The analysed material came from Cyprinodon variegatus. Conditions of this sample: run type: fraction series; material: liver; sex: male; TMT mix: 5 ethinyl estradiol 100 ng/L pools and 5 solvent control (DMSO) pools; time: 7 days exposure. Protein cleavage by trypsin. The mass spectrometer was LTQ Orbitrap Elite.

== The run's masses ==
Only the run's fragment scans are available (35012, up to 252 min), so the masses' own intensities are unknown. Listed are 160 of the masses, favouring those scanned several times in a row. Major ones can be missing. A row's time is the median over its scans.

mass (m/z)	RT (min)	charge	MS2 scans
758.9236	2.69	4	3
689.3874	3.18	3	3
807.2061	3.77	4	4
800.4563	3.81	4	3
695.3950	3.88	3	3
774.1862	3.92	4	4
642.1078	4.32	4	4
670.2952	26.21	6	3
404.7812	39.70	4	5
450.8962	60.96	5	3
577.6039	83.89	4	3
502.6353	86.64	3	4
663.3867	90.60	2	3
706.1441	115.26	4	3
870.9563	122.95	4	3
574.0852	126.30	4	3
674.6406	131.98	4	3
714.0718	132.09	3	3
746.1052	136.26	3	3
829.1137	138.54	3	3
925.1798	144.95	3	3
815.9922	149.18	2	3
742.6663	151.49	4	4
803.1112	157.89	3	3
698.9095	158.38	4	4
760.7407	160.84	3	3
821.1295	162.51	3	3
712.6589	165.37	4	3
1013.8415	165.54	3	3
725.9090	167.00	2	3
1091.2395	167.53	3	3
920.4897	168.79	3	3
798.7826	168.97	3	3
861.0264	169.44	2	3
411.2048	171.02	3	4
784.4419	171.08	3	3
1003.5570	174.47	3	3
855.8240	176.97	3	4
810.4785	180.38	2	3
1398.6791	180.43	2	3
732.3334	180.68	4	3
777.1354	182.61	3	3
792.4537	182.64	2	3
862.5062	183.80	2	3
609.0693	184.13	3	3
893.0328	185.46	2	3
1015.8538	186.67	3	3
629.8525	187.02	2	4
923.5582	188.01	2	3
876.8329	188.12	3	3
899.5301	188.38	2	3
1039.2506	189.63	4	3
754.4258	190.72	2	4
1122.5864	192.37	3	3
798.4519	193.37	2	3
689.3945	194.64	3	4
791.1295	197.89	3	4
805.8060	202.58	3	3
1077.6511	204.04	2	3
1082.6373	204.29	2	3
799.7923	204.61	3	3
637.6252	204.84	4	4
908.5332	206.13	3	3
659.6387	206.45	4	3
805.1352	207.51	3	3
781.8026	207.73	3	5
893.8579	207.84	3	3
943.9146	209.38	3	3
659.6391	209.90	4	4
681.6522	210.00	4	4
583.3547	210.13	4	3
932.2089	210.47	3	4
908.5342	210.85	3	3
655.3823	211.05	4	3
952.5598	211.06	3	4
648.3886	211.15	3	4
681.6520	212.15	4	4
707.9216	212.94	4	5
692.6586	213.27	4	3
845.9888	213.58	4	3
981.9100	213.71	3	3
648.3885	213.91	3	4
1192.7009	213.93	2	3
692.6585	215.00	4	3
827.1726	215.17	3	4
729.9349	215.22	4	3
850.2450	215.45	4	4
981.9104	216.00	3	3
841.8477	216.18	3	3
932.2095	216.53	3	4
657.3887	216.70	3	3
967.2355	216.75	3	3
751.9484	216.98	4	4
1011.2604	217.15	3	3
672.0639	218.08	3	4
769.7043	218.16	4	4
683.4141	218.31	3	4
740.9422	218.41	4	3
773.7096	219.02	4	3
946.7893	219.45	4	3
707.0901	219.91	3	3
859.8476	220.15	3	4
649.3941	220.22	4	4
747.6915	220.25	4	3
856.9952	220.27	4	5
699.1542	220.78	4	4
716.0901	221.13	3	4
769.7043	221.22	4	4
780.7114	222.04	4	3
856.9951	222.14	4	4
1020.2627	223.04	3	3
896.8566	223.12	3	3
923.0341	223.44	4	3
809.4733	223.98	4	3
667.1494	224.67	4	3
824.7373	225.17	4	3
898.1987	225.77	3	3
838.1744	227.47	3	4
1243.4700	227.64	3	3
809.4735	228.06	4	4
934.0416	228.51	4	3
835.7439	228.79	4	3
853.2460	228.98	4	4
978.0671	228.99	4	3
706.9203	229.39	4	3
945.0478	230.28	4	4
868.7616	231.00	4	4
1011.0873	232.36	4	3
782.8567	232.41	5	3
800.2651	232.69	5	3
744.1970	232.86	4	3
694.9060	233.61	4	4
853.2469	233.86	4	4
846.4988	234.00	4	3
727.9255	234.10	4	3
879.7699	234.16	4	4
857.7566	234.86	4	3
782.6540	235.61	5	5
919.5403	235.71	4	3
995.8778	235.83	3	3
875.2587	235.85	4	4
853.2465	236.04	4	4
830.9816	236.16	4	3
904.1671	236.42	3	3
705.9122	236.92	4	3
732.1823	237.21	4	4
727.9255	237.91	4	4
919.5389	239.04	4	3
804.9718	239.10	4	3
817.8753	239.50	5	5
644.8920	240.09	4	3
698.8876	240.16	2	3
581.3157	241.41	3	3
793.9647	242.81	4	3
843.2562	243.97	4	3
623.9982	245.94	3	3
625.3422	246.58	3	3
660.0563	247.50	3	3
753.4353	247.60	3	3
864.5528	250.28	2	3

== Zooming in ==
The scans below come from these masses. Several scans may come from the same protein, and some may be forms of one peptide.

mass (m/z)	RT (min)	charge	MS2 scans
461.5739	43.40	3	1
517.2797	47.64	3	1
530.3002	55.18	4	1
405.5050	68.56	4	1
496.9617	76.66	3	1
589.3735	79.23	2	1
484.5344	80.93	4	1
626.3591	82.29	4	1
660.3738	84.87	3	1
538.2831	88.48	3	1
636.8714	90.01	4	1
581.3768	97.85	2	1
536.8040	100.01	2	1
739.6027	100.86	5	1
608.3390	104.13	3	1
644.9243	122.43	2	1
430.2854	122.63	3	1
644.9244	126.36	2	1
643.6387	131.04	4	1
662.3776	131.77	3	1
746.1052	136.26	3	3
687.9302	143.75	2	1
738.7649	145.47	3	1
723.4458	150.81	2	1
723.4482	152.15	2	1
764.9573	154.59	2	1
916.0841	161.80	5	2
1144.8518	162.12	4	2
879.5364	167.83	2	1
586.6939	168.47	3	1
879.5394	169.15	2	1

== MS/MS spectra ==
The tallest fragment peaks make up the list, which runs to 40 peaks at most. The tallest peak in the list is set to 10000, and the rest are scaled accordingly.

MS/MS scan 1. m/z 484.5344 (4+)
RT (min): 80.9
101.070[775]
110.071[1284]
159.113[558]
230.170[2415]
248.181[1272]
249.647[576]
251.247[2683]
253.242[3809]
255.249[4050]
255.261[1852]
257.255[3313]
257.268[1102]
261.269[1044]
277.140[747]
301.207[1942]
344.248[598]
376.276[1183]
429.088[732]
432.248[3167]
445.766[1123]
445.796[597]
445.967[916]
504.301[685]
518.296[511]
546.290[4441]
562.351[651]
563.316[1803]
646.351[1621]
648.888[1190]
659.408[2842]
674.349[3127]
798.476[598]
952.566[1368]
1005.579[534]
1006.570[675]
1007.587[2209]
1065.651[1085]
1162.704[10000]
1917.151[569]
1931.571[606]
Identified fragments: {"376.276": "y1", "562.351": "y2", "659.408": "y3", "952.566": "y5", "1065.651": "y6", "1162.704": "y7", "301.207": "b1", "432.248": "b2", "546.290": "b3", "674.349": "b4", "798.476": "y4-NH3", "518.296": "a3", "646.351": "a4", "504.301": "int(PLHR)", "101.070": "Imm-Q", "110.071": "Imm-H", "230.170": "whole tag"}
Peptide candidates: {"(tmt)-AMNQVPLHRPWK(tmt)": "very high"}
From: Fructose-bisphosphate aldolase (A0A3Q2GRH8)

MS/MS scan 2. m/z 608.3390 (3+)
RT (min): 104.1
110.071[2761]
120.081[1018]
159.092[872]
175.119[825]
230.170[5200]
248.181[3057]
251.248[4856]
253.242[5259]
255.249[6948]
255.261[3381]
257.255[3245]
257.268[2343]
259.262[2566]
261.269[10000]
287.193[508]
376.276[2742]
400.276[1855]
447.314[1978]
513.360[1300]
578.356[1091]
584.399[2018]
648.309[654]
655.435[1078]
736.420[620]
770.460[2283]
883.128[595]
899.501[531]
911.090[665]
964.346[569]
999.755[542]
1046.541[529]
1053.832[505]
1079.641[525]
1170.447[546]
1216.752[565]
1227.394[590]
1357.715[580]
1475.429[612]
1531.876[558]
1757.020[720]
Identified fragments: {"376.276": "y1", "447.314": "y2", "578.356": "y3", "736.420": "y5", "287.193": "b1", "400.276": "b2", "513.360": "b3", "584.399": "b4", "655.435": "b5", "770.460": "b6", "899.501": "b7", "230.170": "whole tag"}
Peptide candidates: {"(tmt)-GILAADESTGTMAK(tmt)": "very high"}
From: Fructose-bisphosphate aldolase (A0A3Q2GRH8)

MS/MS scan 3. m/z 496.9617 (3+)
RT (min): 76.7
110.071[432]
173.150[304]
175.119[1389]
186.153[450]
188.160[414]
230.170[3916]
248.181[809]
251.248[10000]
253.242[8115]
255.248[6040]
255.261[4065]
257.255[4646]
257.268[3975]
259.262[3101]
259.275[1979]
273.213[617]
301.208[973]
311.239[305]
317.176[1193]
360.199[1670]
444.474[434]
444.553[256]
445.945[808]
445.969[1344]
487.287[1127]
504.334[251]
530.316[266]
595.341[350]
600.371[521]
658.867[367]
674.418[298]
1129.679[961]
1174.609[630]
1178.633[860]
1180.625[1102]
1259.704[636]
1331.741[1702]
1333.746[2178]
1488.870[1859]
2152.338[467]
Identified fragments: {"175.119": "y1", "360.199": "y3", "301.208": "b1", "487.287": "b2", "600.371": "b3", "1129.679": "b6", "273.213": "a1", "1488.870": "prec", "230.170": "whole tag"}
Peptide candidates: {"(tmt)-AWLGK(tmt)DANR": "moderate"}
From: Fructose-bisphosphate aldolase (A0A3Q2GRH8), if the peptide is right

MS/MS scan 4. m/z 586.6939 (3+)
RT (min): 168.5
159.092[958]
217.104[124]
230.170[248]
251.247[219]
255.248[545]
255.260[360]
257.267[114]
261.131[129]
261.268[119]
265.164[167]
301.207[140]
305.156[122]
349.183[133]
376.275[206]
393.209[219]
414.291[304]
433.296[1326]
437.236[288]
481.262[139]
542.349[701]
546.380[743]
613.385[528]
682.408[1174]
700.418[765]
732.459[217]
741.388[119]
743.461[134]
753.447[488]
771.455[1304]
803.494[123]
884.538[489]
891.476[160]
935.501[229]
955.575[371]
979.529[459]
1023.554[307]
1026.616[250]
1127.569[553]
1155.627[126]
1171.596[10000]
Identified fragments: {"376.275": "y1", "433.296": "y2", "546.380": "y3", "732.459": "y4", "803.494": "y5", "301.207": "b1", "414.291": "b2", "542.349": "b3", "613.385": "b4", "700.418": "b5", "771.455": "b6", "884.538": "b7", "955.575": "b8", "1026.616": "b9", "682.408": "b5-H2O", "753.447": "b6-H2O", "743.461": "a6", "159.092": "Imm-W", "230.170": "whole tag"}
Peptide candidates: {"(tmt)-ALQASALAAWLGK(tmt)": "very high"}
From: Fructose-bisphosphate aldolase (A0A3Q2GRH8)

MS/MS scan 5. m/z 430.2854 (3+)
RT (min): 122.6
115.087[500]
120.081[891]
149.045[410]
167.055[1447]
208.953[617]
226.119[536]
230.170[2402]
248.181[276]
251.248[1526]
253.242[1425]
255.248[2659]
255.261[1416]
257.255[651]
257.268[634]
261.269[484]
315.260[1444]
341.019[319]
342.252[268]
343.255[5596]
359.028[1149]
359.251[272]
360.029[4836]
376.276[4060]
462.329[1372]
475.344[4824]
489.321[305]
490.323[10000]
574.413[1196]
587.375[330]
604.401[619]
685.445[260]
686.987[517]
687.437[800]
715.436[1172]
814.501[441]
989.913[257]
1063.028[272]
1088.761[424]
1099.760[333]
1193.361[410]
Identified fragments: {"376.276": "y1", "475.344": "y2", "574.413": "y3", "343.255": "b1", "490.323": "b2", "587.375": "b3", "715.436": "b4", "814.501": "b5", "359.251": "y1-NH3", "685.445": "y4-NH3", "315.260": "a1", "462.329": "a2", "687.437": "a4", "226.119": "int(PQ)", "120.081": "Imm-F", "230.170": "whole tag"}
Peptide candidates: {"(tmt)-LFPQVVK(tmt)": "very high"}
From: Fructose-bisphosphate aldolase (A0A3Q2GRH8)

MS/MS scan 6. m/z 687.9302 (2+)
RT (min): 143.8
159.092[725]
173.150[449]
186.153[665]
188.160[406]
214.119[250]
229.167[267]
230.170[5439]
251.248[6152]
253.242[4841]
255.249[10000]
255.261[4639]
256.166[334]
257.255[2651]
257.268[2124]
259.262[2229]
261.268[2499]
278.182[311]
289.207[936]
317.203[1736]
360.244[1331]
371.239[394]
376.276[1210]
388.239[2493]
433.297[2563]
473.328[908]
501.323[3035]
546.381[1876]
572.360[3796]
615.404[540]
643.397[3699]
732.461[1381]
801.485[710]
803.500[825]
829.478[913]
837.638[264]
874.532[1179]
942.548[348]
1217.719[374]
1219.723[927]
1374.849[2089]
Compared with scan 4, this peptide measures about 383.21 Da lighter. The peaks in common include that scan's y1, y2, y3, y4 and y5. Moved by the same mass: scan 4's b5 to 317.203 (b1 here), b6 to 388.239 (b2 here), b7 to 501.323 (b3 here), b8 to 572.360 (b4 here), b9 to 643.397 (b5 here).
Identified fragments: {"376.276": "y1", "433.297": "y2", "546.381": "y3", "732.461": "y4", "803.500": "y5", "874.532": "y6", "317.203": "b1", "388.239": "b2", "501.323": "b3", "572.360": "b4", "643.397": "b5", "829.478": "b6", "289.207": "a1", "360.244": "a2", "473.328": "a3", "615.404": "a5", "801.485": "a6", "1374.849": "prec", "256.166": "int(ALA)", "159.092": "Imm-W", "230.170": "whole tag"}
Peptide candidates: {"(tmt)-SALAAWLGK(tmt)": "very high"}
From: Fructose-bisphosphate aldolase (A0A3Q2GRH8)

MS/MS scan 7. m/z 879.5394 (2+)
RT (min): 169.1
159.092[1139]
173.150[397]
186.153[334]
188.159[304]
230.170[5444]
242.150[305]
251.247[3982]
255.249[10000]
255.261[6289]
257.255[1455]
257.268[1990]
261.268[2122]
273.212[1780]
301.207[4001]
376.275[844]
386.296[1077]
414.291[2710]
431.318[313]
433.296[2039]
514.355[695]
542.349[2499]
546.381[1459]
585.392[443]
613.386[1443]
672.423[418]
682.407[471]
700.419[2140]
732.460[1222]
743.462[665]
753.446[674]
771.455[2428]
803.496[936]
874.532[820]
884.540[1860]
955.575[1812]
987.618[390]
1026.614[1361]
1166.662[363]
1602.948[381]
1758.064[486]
Same neutral mass as scan 4, in a different charge state. Recurring here: scan 4's b7, b8, b9, y1, y2, y3, y4 and y5.
Identified fragments: {"376.275": "y1", "433.296": "y2", "546.381": "y3", "732.460": "y4", "803.496": "y5", "874.532": "y6", "987.618": "y7", "301.207": "b1", "414.291": "b2", "542.349": "b3", "613.386": "b4", "700.419": "b5", "771.455": "b6", "884.540": "b7", "955.575": "b8", "1026.614": "b9", "682.407": "b5-H2O", "753.446": "b6-H2O", "273.212": "a1", "386.296": "a2", "514.355": "a3", "585.392": "a4", "672.423": "a5", "743.462": "a6", "1758.064": "prec", "242.150": "int(LQ)", "159.092": "Imm-W", "230.170": "whole tag"}
Peptide candidates: {"(tmt)-ALQASALAAWLGK(tmt)": "very high"}
From: Fructose-bisphosphate aldolase (A0A3Q2GRH8)

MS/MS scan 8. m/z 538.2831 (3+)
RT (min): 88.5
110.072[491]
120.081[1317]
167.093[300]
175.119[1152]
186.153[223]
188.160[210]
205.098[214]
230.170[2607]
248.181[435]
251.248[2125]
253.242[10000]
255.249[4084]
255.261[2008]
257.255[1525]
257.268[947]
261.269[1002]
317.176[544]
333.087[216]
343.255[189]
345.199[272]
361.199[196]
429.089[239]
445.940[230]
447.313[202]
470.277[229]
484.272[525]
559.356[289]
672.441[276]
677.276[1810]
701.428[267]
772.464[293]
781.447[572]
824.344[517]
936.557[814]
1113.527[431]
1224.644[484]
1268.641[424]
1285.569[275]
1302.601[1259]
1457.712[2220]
Identified fragments: {"175.119": "y1", "361.199": "y2", "936.557": "y5", "1268.641": "y8", "345.199": "b1", "677.276": "b4", "824.344": "b5", "701.428": "y3-NH3", "772.464": "y4-NH3", "120.081": "Imm-F", "230.170": "whole tag"}
Peptide candidates: {"(tmt)-DGC(cam)DFAK(tmt)WR": "very high"}
From: Fructose-bisphosphate aldolase (A0A3Q2GRH8)

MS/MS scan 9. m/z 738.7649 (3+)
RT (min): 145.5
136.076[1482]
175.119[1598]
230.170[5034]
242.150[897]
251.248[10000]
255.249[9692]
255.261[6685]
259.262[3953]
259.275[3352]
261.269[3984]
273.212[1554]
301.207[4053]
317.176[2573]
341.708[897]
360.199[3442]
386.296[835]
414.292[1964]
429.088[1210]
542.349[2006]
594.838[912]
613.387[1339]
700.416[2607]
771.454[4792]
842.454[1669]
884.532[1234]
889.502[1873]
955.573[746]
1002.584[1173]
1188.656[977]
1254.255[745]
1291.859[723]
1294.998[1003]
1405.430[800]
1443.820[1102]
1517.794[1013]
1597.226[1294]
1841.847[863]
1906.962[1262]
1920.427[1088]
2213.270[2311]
Relative to scan 7, this peptide measures about 456.21 Da heavier. Shared peaks include scan 7's b1, b2, b3, b4, b5, b6, b7 and b8. Moved by the same mass: scan 7's y2 to 889.502 (y6 here), y3 to 1002.584 (y7 here), y4 to 1188.656 (y8 here), y7 to 1443.820 (y11 here).
Identified fragments: {"175.119": "y1", "360.199": "y3", "889.502": "y6", "1002.584": "y7", "1188.656": "y8", "594.838": "y8 2+", "1443.820": "y11", "301.207": "b1", "414.292": "b2", "542.349": "b3", "613.387": "b4", "700.416": "b5", "771.454": "b6", "884.532": "b7", "955.573": "b8", "273.212": "a1", "386.296": "a2", "230.170": "whole tag"}
Peptide candidates: {"(tmt)-ALQASALAAWLGK(tmt)DANR": "very high"}
From: Fructose-bisphosphate aldolase (A0A3Q2GRH8)

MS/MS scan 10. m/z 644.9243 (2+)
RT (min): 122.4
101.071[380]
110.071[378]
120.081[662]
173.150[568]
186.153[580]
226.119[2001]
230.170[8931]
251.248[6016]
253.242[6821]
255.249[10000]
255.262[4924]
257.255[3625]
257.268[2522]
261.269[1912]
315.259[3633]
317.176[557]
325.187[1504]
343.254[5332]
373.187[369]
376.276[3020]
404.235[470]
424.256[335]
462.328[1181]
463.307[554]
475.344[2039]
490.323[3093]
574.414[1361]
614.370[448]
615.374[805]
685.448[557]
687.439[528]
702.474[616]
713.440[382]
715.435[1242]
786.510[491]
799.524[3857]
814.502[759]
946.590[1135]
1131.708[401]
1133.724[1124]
Same neutral mass as scan 5, in a different charge state and at about the same time. Recurring here: scan 5's b1, b2, b4, b5, y1, y2 and y3.
Identified fragments: {"376.276": "y1", "475.344": "y2", "574.414": "y3", "702.474": "y4", "799.524": "y5", "946.590": "y6", "343.254": "b1", "490.323": "b2", "715.435": "b4", "814.502": "b5", "685.448": "y4-NH3", "315.259": "a1", "462.328": "a2", "687.439": "a4", "786.510": "a5", "325.187": "int(PQV)", "373.187": "int(FPQ)", "424.256": "int(PQVV)", "101.071": "Imm-Q", "120.081": "Imm-F", "230.170": "whole tag"}
Peptide candidates: {"(tmt)-LFPQVVK(tmt)": "very high"}
From: Fructose-bisphosphate aldolase (A0A3Q2GRH8)

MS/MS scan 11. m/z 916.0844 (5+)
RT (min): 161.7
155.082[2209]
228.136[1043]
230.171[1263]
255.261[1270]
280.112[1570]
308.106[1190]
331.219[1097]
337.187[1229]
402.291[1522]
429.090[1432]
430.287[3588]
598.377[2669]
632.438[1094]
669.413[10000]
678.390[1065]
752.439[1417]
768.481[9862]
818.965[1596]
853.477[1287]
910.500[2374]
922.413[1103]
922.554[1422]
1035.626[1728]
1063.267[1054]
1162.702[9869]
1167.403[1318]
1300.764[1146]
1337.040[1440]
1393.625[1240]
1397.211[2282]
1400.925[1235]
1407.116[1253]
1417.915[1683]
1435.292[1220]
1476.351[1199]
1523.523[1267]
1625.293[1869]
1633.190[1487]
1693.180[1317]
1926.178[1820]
Identified fragments: {"1162.702": "y7", "752.439": "y10 2+", "853.477": "y12 2+", "910.500": "y13 2+", "331.219": "b1", "430.287": "b2", "598.377": "b4", "669.413": "b5", "768.481": "b6", "922.554": "b8", "402.291": "a2", "155.082": "int(PG)", "228.136": "int(LN)", "280.112": "int(C(cam)F-CO)", "308.106": "int(C(cam)F)", "230.171": "whole tag"}
Peptide candidates: {"(tmt)-TVPAAVPGIC(cam)FLSGGQSEEEASLNLNAMNQVPLHRPWK(tmt)": "high"}
From: Fructose-bisphosphate aldolase (A0A3Q2GRH8)

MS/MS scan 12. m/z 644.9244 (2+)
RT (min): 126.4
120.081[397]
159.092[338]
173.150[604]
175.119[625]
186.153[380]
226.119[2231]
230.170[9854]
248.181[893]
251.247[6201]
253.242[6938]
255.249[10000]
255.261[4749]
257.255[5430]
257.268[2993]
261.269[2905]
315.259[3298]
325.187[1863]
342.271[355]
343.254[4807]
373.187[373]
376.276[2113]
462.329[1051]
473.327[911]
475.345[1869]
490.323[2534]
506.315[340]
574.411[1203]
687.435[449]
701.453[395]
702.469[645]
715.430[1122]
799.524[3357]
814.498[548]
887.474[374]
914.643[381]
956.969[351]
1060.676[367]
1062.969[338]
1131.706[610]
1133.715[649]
The same neutral mass as scan 5, at another charge, but 4 min later. Shared peaks include scan 5's b1, b2, b4, b5, y1, y2 and y3.
Identified fragments: {"376.276": "y1", "475.345": "y2", "574.411": "y3", "702.469": "y4", "799.524": "y5", "343.254": "b1", "490.323": "b2", "715.430": "b4", "814.498": "b5", "315.259": "a1", "462.329": "a2", "687.435": "a4", "325.187": "int(PQV)", "373.187": "int(FPQ)", "120.081": "Imm-F", "230.170": "whole tag"}
Peptide candidates: {"(tmt)-LFPQVVK(tmt)": "very high"}
From: Fructose-bisphosphate aldolase (A0A3Q2GRH8)

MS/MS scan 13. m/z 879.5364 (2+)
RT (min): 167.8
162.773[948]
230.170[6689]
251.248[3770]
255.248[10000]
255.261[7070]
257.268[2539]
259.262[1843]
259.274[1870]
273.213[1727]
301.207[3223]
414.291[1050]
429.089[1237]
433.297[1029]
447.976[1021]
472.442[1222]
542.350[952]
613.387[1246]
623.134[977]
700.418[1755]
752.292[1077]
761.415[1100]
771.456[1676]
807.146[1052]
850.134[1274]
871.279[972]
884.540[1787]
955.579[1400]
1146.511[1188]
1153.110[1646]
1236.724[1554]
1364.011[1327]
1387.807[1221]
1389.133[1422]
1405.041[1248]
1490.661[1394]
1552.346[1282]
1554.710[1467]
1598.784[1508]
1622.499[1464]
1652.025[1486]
Same neutral mass as scan 4, in a different charge state. Shared peaks include that scan's b2, b3, b4, b5, b6, b7, b8 and y2.
Identified fragments: {"433.297": "y2", "301.207": "b1", "414.291": "b2", "542.350": "b3", "613.387": "b4", "700.418": "b5", "771.456": "b6", "884.540": "b7", "955.579": "b8", "273.213": "a1", "230.170": "whole tag"}
Peptide candidates: {"(tmt)-ALQASALAAWLGK(tmt)": "very high"}
From: Fructose-bisphosphate aldolase (A0A3Q2GRH8)

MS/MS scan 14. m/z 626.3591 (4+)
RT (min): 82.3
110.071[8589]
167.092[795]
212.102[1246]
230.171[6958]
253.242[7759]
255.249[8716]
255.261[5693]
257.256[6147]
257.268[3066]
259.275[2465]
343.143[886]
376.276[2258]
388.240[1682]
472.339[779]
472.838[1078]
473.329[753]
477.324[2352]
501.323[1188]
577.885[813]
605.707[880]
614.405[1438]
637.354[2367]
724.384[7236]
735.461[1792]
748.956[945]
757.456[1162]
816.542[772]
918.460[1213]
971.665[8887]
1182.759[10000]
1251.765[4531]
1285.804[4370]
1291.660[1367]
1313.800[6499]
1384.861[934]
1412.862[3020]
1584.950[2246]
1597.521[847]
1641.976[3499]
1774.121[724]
Identified fragments: {"376.276": "y1", "477.324": "y2", "637.354": "y3", "724.384": "y4", "918.460": "y6", "388.240": "b2", "501.323": "b3", "614.405": "b4", "971.665": "b5", "1182.759": "b7", "1313.800": "b8", "1412.862": "b9", "757.456": "b10 2+", "1584.950": "b11", "1641.976": "b12", "473.329": "a3", "1285.804": "a8", "212.102": "int(PN)", "343.143": "int(PNM)", "110.071": "Imm-H", "230.171": "whole tag"}
Peptide candidates: {"(tmt)-GTLLK(tmt)PNMVTAGHSC(cam)TK(tmt)": "very high"}
From: Fructose-bisphosphate aldolase (A0A3Q2GRH8)

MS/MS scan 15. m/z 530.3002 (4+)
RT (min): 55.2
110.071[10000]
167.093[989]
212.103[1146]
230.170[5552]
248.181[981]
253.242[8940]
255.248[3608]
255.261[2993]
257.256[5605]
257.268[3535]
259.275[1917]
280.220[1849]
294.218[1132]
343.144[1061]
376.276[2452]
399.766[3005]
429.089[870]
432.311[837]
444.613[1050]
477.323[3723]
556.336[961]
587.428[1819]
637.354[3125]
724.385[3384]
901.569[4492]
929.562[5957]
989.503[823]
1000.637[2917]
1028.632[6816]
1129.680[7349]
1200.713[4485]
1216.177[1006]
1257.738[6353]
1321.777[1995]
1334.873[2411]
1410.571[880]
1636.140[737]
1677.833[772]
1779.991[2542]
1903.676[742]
Against scan 14, the neutral mass is about 384.24 Da lighter. Recurring here: that scan's y1, y2, y3 and y4. Moved by the same mass: that scan's b5 to 587.428 (b1 here), b8 to 929.562 (b4 here), b9 to 1028.632 (b5 here), b11 to 1200.713 (b7 here), b12 to 1257.738 (b8 here).
Identified fragments: {"376.276": "y1", "477.323": "y2", "637.354": "y3", "724.385": "y4", "989.503": "y7", "587.428": "b1", "294.218": "b1 2+", "399.766": "b3 2+", "929.562": "b4", "1028.632": "b5", "1129.680": "b6", "1200.713": "b7", "1257.738": "b8", "556.336": "b6-H2O 2+", "901.569": "a4", "1000.637": "a5", "212.103": "int(PN)", "343.144": "int(PNM)", "110.071": "Imm-H", "230.170": "whole tag"}
Peptide candidates: {"(tmt)-K(tmt)PNMVTAGHSC(cam)TK(tmt)": "very high"}
From: Fructose-bisphosphate aldolase (A0A3Q2GRH8)

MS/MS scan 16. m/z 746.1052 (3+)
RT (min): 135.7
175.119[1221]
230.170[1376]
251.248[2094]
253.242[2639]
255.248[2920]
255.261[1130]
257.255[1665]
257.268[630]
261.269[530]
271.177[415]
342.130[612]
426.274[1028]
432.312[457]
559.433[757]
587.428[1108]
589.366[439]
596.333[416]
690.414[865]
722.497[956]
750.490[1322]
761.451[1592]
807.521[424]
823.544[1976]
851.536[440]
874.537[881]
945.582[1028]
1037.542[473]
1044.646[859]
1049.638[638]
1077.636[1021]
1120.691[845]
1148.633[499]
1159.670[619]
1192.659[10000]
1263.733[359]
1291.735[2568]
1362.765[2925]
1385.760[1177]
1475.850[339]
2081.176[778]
Identified fragments: {"175.119": "y1", "589.366": "y5", "690.414": "y6", "761.451": "y7", "874.537": "y8", "945.582": "y9", "1044.646": "y10", "1159.670": "y11", "1385.760": "y13", "587.428": "b1", "750.490": "b2", "851.536": "b3", "426.274": "b3 2+", "1077.636": "b5", "1192.659": "b6", "1291.735": "b7", "1362.765": "b8", "1475.850": "b9", "271.177": "y2-NH3", "559.433": "a1", "722.497": "a2", "823.544": "a3", "1049.638": "a5", "1263.733": "a7", "342.130": "int(PED)", "230.170": "whole tag"}
Peptide candidates: {"(tmt)-K(tmt)YTPEDVAIATVTTLR": "very high"}
From: Fructose-bisphosphate aldolase (A0A3Q2GRH8)

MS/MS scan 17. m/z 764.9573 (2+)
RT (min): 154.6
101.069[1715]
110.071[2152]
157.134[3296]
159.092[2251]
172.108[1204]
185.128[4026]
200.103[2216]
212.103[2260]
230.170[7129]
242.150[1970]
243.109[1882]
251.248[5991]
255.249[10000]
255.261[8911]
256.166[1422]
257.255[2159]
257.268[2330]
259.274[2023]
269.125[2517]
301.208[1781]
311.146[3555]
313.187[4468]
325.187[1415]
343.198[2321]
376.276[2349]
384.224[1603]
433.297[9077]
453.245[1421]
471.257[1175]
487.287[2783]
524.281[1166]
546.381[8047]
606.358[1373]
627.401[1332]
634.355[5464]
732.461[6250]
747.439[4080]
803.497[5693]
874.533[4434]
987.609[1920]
Relative to scan 13, the neutral mass is about 229.16 Da lighter. Shared peaks include scan 13's y2. Shifted by that mass: scan 13's b2 to 185.128, b3 to 313.187, b4 to 384.224, b5 to 471.257.
Identified fragments: {"376.276": "y1", "433.297": "y2", "546.381": "y3", "732.461": "y4", "803.497": "y5", "874.533": "y6", "185.128": "b2", "313.187": "b3", "384.224": "b4", "471.257": "b5", "453.245": "b5-H2O", "524.281": "b6-H2O", "157.134": "a2", "172.108": "int(QA-CO)", "200.103": "int(QA)", "242.150": "int(LQ)", "256.166": "int(ALA)", "343.198": "int(ASAL)", "159.092": "Imm-W", "230.170": "whole tag"}
Peptide candidates: {"ALQASALAAWLGK(tmt)": "very high"}
From: Fructose-bisphosphate aldolase (A0A3Q2GRH8)

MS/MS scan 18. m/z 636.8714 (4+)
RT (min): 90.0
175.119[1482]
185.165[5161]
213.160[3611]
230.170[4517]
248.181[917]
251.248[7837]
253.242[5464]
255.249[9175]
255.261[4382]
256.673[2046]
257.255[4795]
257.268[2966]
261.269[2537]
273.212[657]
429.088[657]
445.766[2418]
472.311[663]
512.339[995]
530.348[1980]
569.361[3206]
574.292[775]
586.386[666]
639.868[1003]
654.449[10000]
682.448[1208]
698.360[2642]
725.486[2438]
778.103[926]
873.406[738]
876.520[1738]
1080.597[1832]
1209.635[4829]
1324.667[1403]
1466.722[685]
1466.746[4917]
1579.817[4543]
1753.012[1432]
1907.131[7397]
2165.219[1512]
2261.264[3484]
Identified fragments: {"175.119": "y1", "1080.597": "y8", "1209.635": "y9", "1324.667": "y10", "698.360": "y11 2+", "1466.746": "y12", "1579.817": "y13", "2261.264": "y18", "778.103": "y19 3+", "213.160": "b2", "586.386": "y3-NH3", "185.165": "a2", "512.339": "int(PGK(tmt))", "569.361": "int(PGK(tmt)G)", "682.448": "int(PGK(tmt)GI)", "230.170": "whole tag"}
Peptide candidates: {"IVAPGK(tmt)GILAADESTGTMAK(tmt)R": "high"}
From: Fructose-bisphosphate aldolase (A0A3Q2GRH8)

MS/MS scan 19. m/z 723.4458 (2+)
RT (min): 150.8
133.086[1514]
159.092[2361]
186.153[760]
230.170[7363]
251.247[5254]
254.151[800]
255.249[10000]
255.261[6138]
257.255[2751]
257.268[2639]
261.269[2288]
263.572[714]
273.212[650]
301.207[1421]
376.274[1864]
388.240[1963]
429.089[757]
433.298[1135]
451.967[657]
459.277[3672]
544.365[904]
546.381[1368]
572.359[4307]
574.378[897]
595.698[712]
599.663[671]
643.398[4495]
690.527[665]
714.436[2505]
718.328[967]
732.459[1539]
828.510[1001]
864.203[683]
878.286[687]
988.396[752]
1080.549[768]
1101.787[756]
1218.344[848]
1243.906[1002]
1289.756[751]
Against scan 6, this peptide measures about 71.03 Da heavier. Recurring here: scan 6's y1, y2, y3 and y4. Shifted by that mass: scan 6's b1 to 388.240 (b2 here), b2 to 459.277 (b3 here), b3 to 572.359 (b4 here), b4 to 643.398 (b5 here), b5 to 714.436 (b6 here).
Identified fragments: {"376.274": "y1", "433.298": "y2", "546.381": "y3", "732.459": "y4", "301.207": "b1", "388.240": "b2", "459.277": "b3", "572.359": "b4", "643.398": "b5", "714.436": "b6", "273.212": "a1", "544.365": "a4", "159.092": "Imm-W", "230.170": "whole tag"}
Peptide candidates: {"(tmt)-ASALAAWLGK(tmt)": "very high"}
From: Fructose-bisphosphate aldolase (A0A3Q2GRH8)

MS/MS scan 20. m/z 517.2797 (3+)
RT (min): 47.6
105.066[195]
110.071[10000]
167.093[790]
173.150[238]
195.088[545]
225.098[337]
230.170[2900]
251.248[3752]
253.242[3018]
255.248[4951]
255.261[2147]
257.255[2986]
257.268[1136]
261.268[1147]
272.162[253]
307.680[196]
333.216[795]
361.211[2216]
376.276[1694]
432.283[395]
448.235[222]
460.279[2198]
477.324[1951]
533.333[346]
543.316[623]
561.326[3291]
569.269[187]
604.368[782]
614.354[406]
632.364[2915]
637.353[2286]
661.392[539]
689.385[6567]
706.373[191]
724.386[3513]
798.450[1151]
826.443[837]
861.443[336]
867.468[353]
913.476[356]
Against scan 15, this peptide measures about 568.35 Da lighter. Recurring here: that scan's y1, y2, y3 and y4. Shifted by that mass: scan 15's b4 to 361.211 (b1 here), b5 to 460.279 (b2 here), b6 to 561.326 (b3 here), b7 to 632.364 (b4 here), b8 to 689.385 (b5 here).
Identified fragments: {"376.276": "y1", "477.324": "y2", "637.353": "y3", "724.386": "y4", "861.443": "y5", "361.211": "b1", "460.279": "b2", "561.326": "b3", "632.364": "b4", "689.385": "b5", "826.443": "b6", "913.476": "b7", "706.373": "y4-H2O", "543.316": "b3-H2O", "614.354": "b4-H2O", "448.235": "b7-H2O 2+", "333.216": "a1", "432.283": "a2", "533.333": "a3", "604.368": "a4", "661.392": "a5", "798.450": "a6", "167.093": "int(GH-CO)", "195.088": "int(GH)", "225.098": "int(HS)", "272.162": "int(VTA)", "110.071": "Imm-H", "230.170": "whole tag"}
Peptide candidates: {"(tmt)-MVTAGHSC(cam)TK(tmt)": "very high"}
From: Fructose-bisphosphate aldolase (A0A3Q2GRH8)

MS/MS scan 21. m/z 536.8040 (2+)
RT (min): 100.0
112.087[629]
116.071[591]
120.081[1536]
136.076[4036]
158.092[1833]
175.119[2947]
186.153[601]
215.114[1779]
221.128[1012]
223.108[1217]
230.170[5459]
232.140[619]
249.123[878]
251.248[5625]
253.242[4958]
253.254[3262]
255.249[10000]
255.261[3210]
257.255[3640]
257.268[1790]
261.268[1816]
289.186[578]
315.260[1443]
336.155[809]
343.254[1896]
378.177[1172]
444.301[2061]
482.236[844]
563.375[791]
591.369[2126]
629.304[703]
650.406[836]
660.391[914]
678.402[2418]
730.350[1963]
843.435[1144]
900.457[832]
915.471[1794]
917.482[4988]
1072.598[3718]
Identified fragments: {"175.119": "y1", "232.140": "y2", "482.236": "y4", "629.304": "y5", "730.350": "y6", "343.254": "b1", "444.301": "b2", "591.369": "b3", "678.402": "b4", "158.092": "y1-NH3", "215.114": "y2-NH3", "378.177": "y3-NH3", "660.391": "b4-H2O", "315.260": "a1", "563.375": "a3", "650.406": "a4", "1072.598": "prec", "336.155": "int(TFS)", "112.087": "Imm-R-NH3", "120.081": "Imm-F", "136.076": "Imm-Y", "230.170": "whole tag"}
Peptide candidates: {"(tmt)-LTFSYGR": "very high"}
From: Fructose-bisphosphate aldolase (A0A3Q2GRH8)

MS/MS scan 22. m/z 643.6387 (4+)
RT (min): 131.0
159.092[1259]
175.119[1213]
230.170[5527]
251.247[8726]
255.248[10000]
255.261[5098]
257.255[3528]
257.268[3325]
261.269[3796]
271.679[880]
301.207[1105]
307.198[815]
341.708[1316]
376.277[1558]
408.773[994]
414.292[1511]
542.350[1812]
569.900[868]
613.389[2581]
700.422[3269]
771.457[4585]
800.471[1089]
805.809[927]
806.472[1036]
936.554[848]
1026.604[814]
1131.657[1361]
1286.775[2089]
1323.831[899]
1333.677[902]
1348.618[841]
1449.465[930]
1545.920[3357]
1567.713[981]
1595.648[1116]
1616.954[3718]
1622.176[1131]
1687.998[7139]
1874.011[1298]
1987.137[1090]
Compared with scan 9, the neutral mass is about 357.25 Da heavier. The peaks in common include scan 9's b1, b2, b3, b4, b5 and b6. Moved by the same mass: that scan's y8 to 1545.920 (y9 here).
Identified fragments: {"376.277": "y1", "1545.920": "y9", "1616.954": "y10", "1687.998": "y11", "936.554": "y13 2+", "301.207": "b1", "414.292": "b2", "542.350": "b3", "613.389": "b4", "700.422": "b5", "771.457": "b6", "1026.604": "b9", "800.471": "y10-NH3 2+", "159.092": "Imm-W", "230.170": "whole tag"}
Peptide candidates: {"(tmt)-ALQASALAAWLGK(tmt)DANRK(tmt)": "very high"}
From: Fructose-bisphosphate aldolase (A0A3Q2GRH8)

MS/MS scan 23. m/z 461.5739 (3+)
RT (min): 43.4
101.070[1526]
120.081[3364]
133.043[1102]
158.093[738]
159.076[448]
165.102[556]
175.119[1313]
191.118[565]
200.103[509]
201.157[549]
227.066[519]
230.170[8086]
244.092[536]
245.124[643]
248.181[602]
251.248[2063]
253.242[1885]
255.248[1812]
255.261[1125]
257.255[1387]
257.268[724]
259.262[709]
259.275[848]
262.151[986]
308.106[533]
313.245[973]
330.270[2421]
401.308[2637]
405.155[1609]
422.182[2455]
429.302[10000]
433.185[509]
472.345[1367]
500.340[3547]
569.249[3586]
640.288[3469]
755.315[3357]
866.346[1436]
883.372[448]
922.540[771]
Identified fragments: {"175.119": "y1", "262.151": "y2", "422.182": "y3", "569.249": "y4", "640.288": "y5", "755.315": "y6", "883.372": "y7", "429.302": "b2", "500.340": "b3", "158.093": "y1-NH3", "245.124": "y2-NH3", "405.155": "y3-NH3", "866.346": "y7-NH3", "433.185": "y7-H2O 2+", "330.270": "a1", "401.308": "a2", "472.345": "a3", "200.103": "int(AQ)", "244.092": "int(QD)", "308.106": "int(FC(cam))", "101.070": "Imm-Q", "120.081": "Imm-F", "133.043": "Imm-C(cam)", "230.170": "whole tag"}
Peptide candidates: {"K(tmt)AAQDAFC(cam)SR": "high", "(tmt)-KAAQDAFC(cam)SR": "very low"}
Same sequence; the site is what is uncertain.
From: Fructose-bisphosphate aldolase (A0A3Q2GRH8)

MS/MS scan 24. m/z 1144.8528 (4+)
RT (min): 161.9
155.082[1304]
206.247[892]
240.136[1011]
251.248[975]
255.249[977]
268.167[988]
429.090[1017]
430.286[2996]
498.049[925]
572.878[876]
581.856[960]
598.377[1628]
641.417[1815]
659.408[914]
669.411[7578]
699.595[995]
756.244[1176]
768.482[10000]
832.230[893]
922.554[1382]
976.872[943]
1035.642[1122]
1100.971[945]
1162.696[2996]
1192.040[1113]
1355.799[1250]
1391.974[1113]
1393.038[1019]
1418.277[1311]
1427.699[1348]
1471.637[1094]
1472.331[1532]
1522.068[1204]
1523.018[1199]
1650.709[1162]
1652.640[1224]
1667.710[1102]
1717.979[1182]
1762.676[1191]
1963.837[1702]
Same neutral mass as scan 11, at another charge and at about the same time. The peaks in common include that scan's b2, b4, b5, b6, b8 and y7.
Identified fragments: {"659.408": "y3", "1162.696": "y7", "581.856": "y7 2+", "430.286": "b2", "598.377": "b4", "669.411": "b5", "768.482": "b6", "922.554": "b8", "1035.642": "b9", "641.417": "a5", "155.082": "int(PG)", "240.136": "int(PAA)", "268.167": "int(VPA)"}
Peptide candidates: {"(tmt)-TVPAAVPGIC(cam)FLSGGQSEEEASLNLNAMNQVPLHRPWK(tmt)": "low"}
From: Fructose-bisphosphate aldolase (A0A3Q2GRH8), if the peptide is right

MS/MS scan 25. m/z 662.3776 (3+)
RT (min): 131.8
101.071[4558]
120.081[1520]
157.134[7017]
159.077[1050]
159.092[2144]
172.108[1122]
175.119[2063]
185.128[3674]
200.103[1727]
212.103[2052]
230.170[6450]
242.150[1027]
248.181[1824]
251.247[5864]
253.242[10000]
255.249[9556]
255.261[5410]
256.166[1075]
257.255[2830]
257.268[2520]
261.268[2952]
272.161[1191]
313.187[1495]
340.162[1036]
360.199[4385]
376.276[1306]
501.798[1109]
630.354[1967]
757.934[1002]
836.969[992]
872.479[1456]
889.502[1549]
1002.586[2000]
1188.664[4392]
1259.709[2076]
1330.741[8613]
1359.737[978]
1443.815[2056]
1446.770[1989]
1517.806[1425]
Compared with scan 9, the neutral mass is about 229.16 Da lighter. The peaks in common include scan 9's y1, y3, y6, y7, y8 and y11. Shifted by that mass: that scan's b2 to 185.128, b3 to 313.187.
Identified fragments: {"175.119": "y1", "360.199": "y3", "889.502": "y6", "1002.586": "y7", "501.798": "y7 2+", "1188.664": "y8", "1259.709": "y9", "630.354": "y9 2+", "1330.741": "y10", "1443.815": "y11", "757.934": "y12 2+", "836.969": "y14 2+", "185.128": "b2", "313.187": "b3", "872.479": "y6-NH3", "157.134": "a2", "159.077": "int(AS)", "172.108": "int(QA-CO)", "200.103": "int(QA)", "242.150": "int(LQ)", "256.166": "int(ALA)", "272.161": "int(SAL)", "101.071": "Imm-Q", "159.092": "Imm-W", "230.170": "whole tag"}
Peptide candidates: {"ALQASALAAWLGK(tmt)DANR": "very high"}
From: Fructose-bisphosphate aldolase (A0A3Q2GRH8)

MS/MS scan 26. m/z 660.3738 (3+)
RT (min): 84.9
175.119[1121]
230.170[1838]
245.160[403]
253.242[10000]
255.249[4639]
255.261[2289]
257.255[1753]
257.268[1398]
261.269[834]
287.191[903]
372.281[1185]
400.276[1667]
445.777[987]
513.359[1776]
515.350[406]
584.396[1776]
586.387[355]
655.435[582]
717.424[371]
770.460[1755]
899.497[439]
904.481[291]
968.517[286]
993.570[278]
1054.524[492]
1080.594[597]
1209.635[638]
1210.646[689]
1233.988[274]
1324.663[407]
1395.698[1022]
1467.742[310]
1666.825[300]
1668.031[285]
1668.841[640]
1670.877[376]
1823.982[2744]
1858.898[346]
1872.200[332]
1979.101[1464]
Compared with scan 2, the neutral mass is about 156.10 Da heavier. Recurring here: scan 2's b1, b2, b3, b4, b5, b6 and b7.
Identified fragments: {"175.119": "y1", "993.570": "y7", "1080.594": "y8", "1209.635": "y9", "1324.663": "y10", "1395.698": "y11", "287.191": "b1", "400.276": "b2", "513.359": "b3", "584.396": "b4", "655.435": "b5", "770.460": "b6", "899.497": "b7", "515.350": "y2-NH3", "586.387": "y3-NH3", "717.424": "y4-NH3", "968.517": "b8-H2O", "372.281": "a2", "1979.101": "prec", "230.170": "whole tag", "1210.646": "y9 13C"}
Peptide candidates: {"(tmt)-GILAADESTGTMAK(tmt)R": "very high"}
From: Fructose-bisphosphate aldolase (A0A3Q2GRH8)

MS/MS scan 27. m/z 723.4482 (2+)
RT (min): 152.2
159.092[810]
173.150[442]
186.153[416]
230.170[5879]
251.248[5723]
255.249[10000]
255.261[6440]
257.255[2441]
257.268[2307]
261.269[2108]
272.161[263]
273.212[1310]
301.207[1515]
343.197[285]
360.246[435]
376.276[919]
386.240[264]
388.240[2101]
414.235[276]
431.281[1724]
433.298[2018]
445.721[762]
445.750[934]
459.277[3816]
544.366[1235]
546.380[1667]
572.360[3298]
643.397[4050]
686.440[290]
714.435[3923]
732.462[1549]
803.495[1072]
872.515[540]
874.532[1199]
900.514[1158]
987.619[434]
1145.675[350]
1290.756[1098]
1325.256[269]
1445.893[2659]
Same precursor as scan 19. Shared peaks include that scan's b3, b4, b5, b6, y1, y2, y3 and y4.
Identified fragments: {"376.276": "y1", "433.298": "y2", "546.380": "y3", "732.462": "y4", "803.495": "y5", "874.532": "y6", "987.619": "y7", "301.207": "b1", "388.240": "b2", "459.277": "b3", "572.360": "b4", "643.397": "b5", "714.435": "b6", "900.514": "b7", "273.212": "a1", "360.246": "a2", "431.281": "a3", "544.366": "a4", "686.440": "a6", "872.515": "a7", "1445.893": "prec", "272.161": "int(SAL)", "343.197": "int(SALA)", "159.092": "Imm-W", "230.170": "whole tag"}
Peptide candidates: {"(tmt)-ASALAAWLGK(tmt)": "very high"}
From: Fructose-bisphosphate aldolase (A0A3Q2GRH8)

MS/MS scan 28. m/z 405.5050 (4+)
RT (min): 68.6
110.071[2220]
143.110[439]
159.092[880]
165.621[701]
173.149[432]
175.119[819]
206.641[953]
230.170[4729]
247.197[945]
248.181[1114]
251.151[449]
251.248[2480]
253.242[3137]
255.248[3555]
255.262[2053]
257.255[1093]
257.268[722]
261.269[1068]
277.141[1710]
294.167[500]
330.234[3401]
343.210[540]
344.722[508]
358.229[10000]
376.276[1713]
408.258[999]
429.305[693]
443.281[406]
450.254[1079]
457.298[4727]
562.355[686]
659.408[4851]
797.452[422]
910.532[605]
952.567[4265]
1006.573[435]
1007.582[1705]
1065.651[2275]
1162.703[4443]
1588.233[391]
Against scan 1, the neutral mass is about 316.12 Da lighter. The peaks in common include that scan's y1, y2, y3, y5, y6 and y7. Moved by the same mass: scan 1's b4 to 358.229 (b1 here).
Identified fragments: {"376.276": "y1", "562.355": "y2", "659.408": "y3", "408.258": "y4 2+", "952.567": "y5", "1065.651": "y6", "1162.703": "y7", "358.229": "b1", "457.298": "b2", "330.234": "a1", "429.305": "a2", "251.151": "int(LH)", "294.167": "int(HR)", "110.071": "Imm-H", "159.092": "Imm-W", "230.170": "whole tag"}
Peptide candidates: {"(tmt)-QVPLHRPWK(tmt)": "very high"}
From: Fructose-bisphosphate aldolase (A0A3Q2GRH8)

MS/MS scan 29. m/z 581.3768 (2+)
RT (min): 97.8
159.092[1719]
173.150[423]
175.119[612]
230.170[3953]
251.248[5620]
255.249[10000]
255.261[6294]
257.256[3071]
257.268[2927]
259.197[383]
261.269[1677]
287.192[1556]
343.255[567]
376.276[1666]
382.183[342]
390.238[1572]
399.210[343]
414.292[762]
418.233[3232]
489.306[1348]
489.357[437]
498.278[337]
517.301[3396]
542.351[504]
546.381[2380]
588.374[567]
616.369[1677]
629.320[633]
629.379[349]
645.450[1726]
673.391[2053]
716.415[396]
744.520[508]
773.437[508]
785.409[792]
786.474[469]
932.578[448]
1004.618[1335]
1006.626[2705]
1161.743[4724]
Identified fragments: {"376.276": "y1", "489.357": "y2", "546.381": "y3", "645.450": "y4", "744.520": "y5", "287.192": "b1", "418.233": "b2", "517.301": "b3", "616.369": "b4", "673.391": "b5", "786.474": "b6", "259.197": "a1", "390.238": "a2", "489.306": "a3", "588.374": "a4", "1161.743": "prec", "230.170": "whole tag"}
Peptide candidates: {"(tmt)-GMVVGIK(tmt)": "very high"}
From: Fructose-bisphosphate aldolase (A0A3Q2GRH8)
Apparently also in the isolation window: (tmt)-LAQSSGWGVMVSHR (3+), giving y1 175.119, y3 399.210, b2 414.292, y4 498.278, b3 542.351, y5 629.320, b4 629.379, b5 716.415, b6 773.437, y7 785.409

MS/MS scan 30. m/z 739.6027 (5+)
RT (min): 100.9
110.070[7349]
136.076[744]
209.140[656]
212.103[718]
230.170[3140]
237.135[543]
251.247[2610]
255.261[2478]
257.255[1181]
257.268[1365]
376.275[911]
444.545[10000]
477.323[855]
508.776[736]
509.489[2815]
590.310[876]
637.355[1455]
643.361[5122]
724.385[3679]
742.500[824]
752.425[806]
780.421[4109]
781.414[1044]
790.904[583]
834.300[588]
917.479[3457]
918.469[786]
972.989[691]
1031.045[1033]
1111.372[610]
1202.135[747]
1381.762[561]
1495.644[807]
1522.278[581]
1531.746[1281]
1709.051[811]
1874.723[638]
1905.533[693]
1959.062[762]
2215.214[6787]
Compared with scan 14, this peptide measures about 1191.57 Da heavier. Shared peaks include scan 14's y1, y2, y3, y4 and y6.
Identified fragments: {"376.275": "y1", "477.323": "y2", "637.355": "y3", "724.385": "y4", "918.469": "y6", "1531.746": "y12", "643.361": "b4", "780.421": "b5", "917.479": "b6", "508.776": "b7 2+", "590.310": "b8 2+", "752.425": "a5", "209.140": "int(HV-CO)", "212.103": "int(PN)", "237.135": "int(HV)", "110.070": "Imm-H", "136.076": "Imm-Y", "230.170": "whole tag"}
Peptide candidates: {"(tmt)-ALNDHHVYLEGTLLK(tmt)PNMVTAGHSC(cam)TK(tmt)": "high"}
From: Fructose-bisphosphate aldolase (A0A3Q2GRH8)

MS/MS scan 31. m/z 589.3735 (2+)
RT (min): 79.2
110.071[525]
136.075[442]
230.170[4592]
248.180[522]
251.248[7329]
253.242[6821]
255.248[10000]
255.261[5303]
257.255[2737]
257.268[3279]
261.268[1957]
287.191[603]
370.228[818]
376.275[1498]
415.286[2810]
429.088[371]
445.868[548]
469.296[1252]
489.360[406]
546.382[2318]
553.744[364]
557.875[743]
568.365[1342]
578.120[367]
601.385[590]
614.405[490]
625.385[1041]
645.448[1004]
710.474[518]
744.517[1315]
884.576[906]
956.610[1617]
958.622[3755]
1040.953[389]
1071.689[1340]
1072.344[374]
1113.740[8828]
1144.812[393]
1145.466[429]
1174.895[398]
Compared with scan 29, the neutral mass is about 15.99 Da heavier. Recurring here: scan 29's b1, y1, y2, y3, y4 and y5.
Identified fragments: {"376.275": "y1", "489.360": "y2", "546.382": "y3", "645.448": "y4", "744.517": "y5", "287.191": "b1", "370.228": "b2-CH4SO", "469.296": "b3-CH4SO", "568.365": "b4-CH4SO", "625.385": "b5-CH4SO", "230.170": "whole tag"}
Peptide candidates: {"(tmt)-GM(ox)VVGIK(tmt)": "high"}
From: Fructose-bisphosphate aldolase (A0A3Q2GRH8)

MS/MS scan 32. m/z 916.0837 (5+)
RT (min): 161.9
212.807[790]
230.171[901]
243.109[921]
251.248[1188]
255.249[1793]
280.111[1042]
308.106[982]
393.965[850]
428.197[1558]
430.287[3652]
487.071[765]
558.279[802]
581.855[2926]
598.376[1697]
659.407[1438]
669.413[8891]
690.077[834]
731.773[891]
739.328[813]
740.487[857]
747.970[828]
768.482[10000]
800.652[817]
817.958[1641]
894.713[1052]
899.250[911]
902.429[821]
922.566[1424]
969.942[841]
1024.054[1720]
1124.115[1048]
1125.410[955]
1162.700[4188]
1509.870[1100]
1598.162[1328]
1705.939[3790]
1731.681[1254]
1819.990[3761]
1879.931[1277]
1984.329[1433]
Same precursor as scan 11 and at about the same time. Shared peaks include that scan's b2, b4, b5, b6, b8 and y7.
Identified fragments: {"659.407": "y3", "1162.700": "y7", "581.855": "y7 2+", "817.958": "y11 2+", "1705.939": "y12", "1819.990": "y13", "1024.054": "y15 2+", "1124.115": "y17 2+", "430.287": "b2", "598.376": "b4", "669.413": "b5", "768.482": "b6", "922.566": "b8", "740.487": "a6", "243.109": "int(NQ)", "280.111": "int(C(cam)F-CO)", "308.106": "int(C(cam)F)", "428.197": "int(PGIC(cam))", "230.171": "whole tag"}
Peptide candidates: {"(tmt)-TVPAAVPGIC(cam)FLSGGQSEEEASLNLNAMNQVPLHRPWK(tmt)": "high"}
From: Fructose-bisphosphate aldolase (A0A3Q2GRH8)

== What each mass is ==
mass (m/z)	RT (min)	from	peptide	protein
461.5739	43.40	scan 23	K(tmt)AAQDAFC(cam)SR (site uncertain)	Fructose-bisphosphate aldolase (A0A3Q2GRH8)
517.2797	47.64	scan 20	(tmt)-MVTAGHSC(cam)TK(tmt)	Fructose-bisphosphate aldolase (A0A3Q2GRH8)
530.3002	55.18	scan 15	(tmt)-K(tmt)PNMVTAGHSC(cam)TK(tmt)	Fructose-bisphosphate aldolase (A0A3Q2GRH8)
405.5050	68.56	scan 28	(tmt)-QVPLHRPWK(tmt)	Fructose-bisphosphate aldolase (A0A3Q2GRH8)
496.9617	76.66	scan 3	(tmt)-AWLGK(tmt)DANR (uncertain)	Fructose-bisphosphate aldolase (A0A3Q2GRH8), if the peptide is right
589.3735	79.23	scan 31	(tmt)-GM(ox)VVGIK(tmt)	Fructose-bisphosphate aldolase (A0A3Q2GRH8)
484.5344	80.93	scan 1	(tmt)-AMNQVPLHRPWK(tmt)	Fructose-bisphosphate aldolase (A0A3Q2GRH8)
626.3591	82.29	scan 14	(tmt)-GTLLK(tmt)PNMVTAGHSC(cam)TK(tmt)	Fructose-bisphosphate aldolase (A0A3Q2GRH8)
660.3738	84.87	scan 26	(tmt)-GILAADESTGTMAK(tmt)R	Fructose-bisphosphate aldolase (A0A3Q2GRH8)
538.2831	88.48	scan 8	(tmt)-DGC(cam)DFAK(tmt)WR	Fructose-bisphosphate aldolase (A0A3Q2GRH8)
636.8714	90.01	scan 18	IVAPGK(tmt)GILAADESTGTMAK(tmt)R	Fructose-bisphosphate aldolase (A0A3Q2GRH8)
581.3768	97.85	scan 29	(tmt)-GMVVGIK(tmt)	Fructose-bisphosphate aldolase (A0A3Q2GRH8)
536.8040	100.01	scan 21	(tmt)-LTFSYGR	Fructose-bisphosphate aldolase (A0A3Q2GRH8)
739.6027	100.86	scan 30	(tmt)-ALNDHHVYLEGTLLK(tmt)PNMVTAGHSC(cam)TK(tmt)	Fructose-bisphosphate aldolase (A0A3Q2GRH8)
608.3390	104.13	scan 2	(tmt)-GILAADESTGTMAK(tmt)	Fructose-bisphosphate aldolase (A0A3Q2GRH8)
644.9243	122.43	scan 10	(tmt)-LFPQVVK(tmt)	Fructose-bisphosphate aldolase (A0A3Q2GRH8)
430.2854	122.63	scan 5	(tmt)-LFPQVVK(tmt)	Fructose-bisphosphate aldolase (A0A3Q2GRH8)
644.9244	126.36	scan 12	(tmt)-LFPQVVK(tmt)	Fructose-bisphosphate aldolase (A0A3Q2GRH8)
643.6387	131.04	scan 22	(tmt)-ALQASALAAWLGK(tmt)DANRK(tmt)	Fructose-bisphosphate aldolase (A0A3Q2GRH8)
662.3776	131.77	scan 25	ALQASALAAWLGK(tmt)DANR	Fructose-bisphosphate aldolase (A0A3Q2GRH8)
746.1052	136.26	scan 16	(tmt)-K(tmt)YTPEDVAIATVTTLR	Fructose-bisphosphate aldolase (A0A3Q2GRH8)
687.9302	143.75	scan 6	(tmt)-SALAAWLGK(tmt)	Fructose-bisphosphate aldolase (A0A3Q2GRH8)
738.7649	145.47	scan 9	(tmt)-ALQASALAAWLGK(tmt)DANR	Fructose-bisphosphate aldolase (A0A3Q2GRH8)
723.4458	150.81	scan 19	(tmt)-ASALAAWLGK(tmt)	Fructose-bisphosphate aldolase (A0A3Q2GRH8)
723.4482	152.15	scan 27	(tmt)-ASALAAWLGK(tmt)	Fructose-bisphosphate aldolase (A0A3Q2GRH8)
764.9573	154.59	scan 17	ALQASALAAWLGK(tmt)	Fructose-bisphosphate aldolase (A0A3Q2GRH8)
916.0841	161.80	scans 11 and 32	(tmt)-TVPAAVPGIC(cam)FLSGGQSEEEASLNLNAMNQVPLHRPWK(tmt)	Fructose-bisphosphate aldolase (A0A3Q2GRH8)
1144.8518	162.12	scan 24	(tmt)-TVPAAVPGIC(cam)FLSGGQSEEEASLNLNAMNQVPLHRPWK(tmt) (uncertain)	Fructose-bisphosphate aldolase (A0A3Q2GRH8), if the peptide is right
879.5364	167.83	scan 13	(tmt)-ALQASALAAWLGK(tmt)	Fructose-bisphosphate aldolase (A0A3Q2GRH8)
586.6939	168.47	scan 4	(tmt)-ALQASALAAWLGK(tmt)	Fructose-bisphosphate aldolase (A0A3Q2GRH8)
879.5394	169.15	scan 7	(tmt)-ALQASALAAWLGK(tmt)	Fructose-bisphosphate aldolase (A0A3Q2GRH8)

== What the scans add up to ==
- Scans 1, 2, 4, 5, 6, 7, 8, 9, 10, 11, 12, 13, 14, 15, 16, 17, 18, 19, 20, 21, 22, 23, 25, 26, 27, 28, 29, 30, 31 and 32: 21 peptides of Fructose-bisphosphate aldolase (A0A3Q2GRH8). These scans cover residues 23-43, 93-99, 102-108, 141-149, 216-258 and 260-331 of its 364 residues. Scans 3 and 24 may belong here too.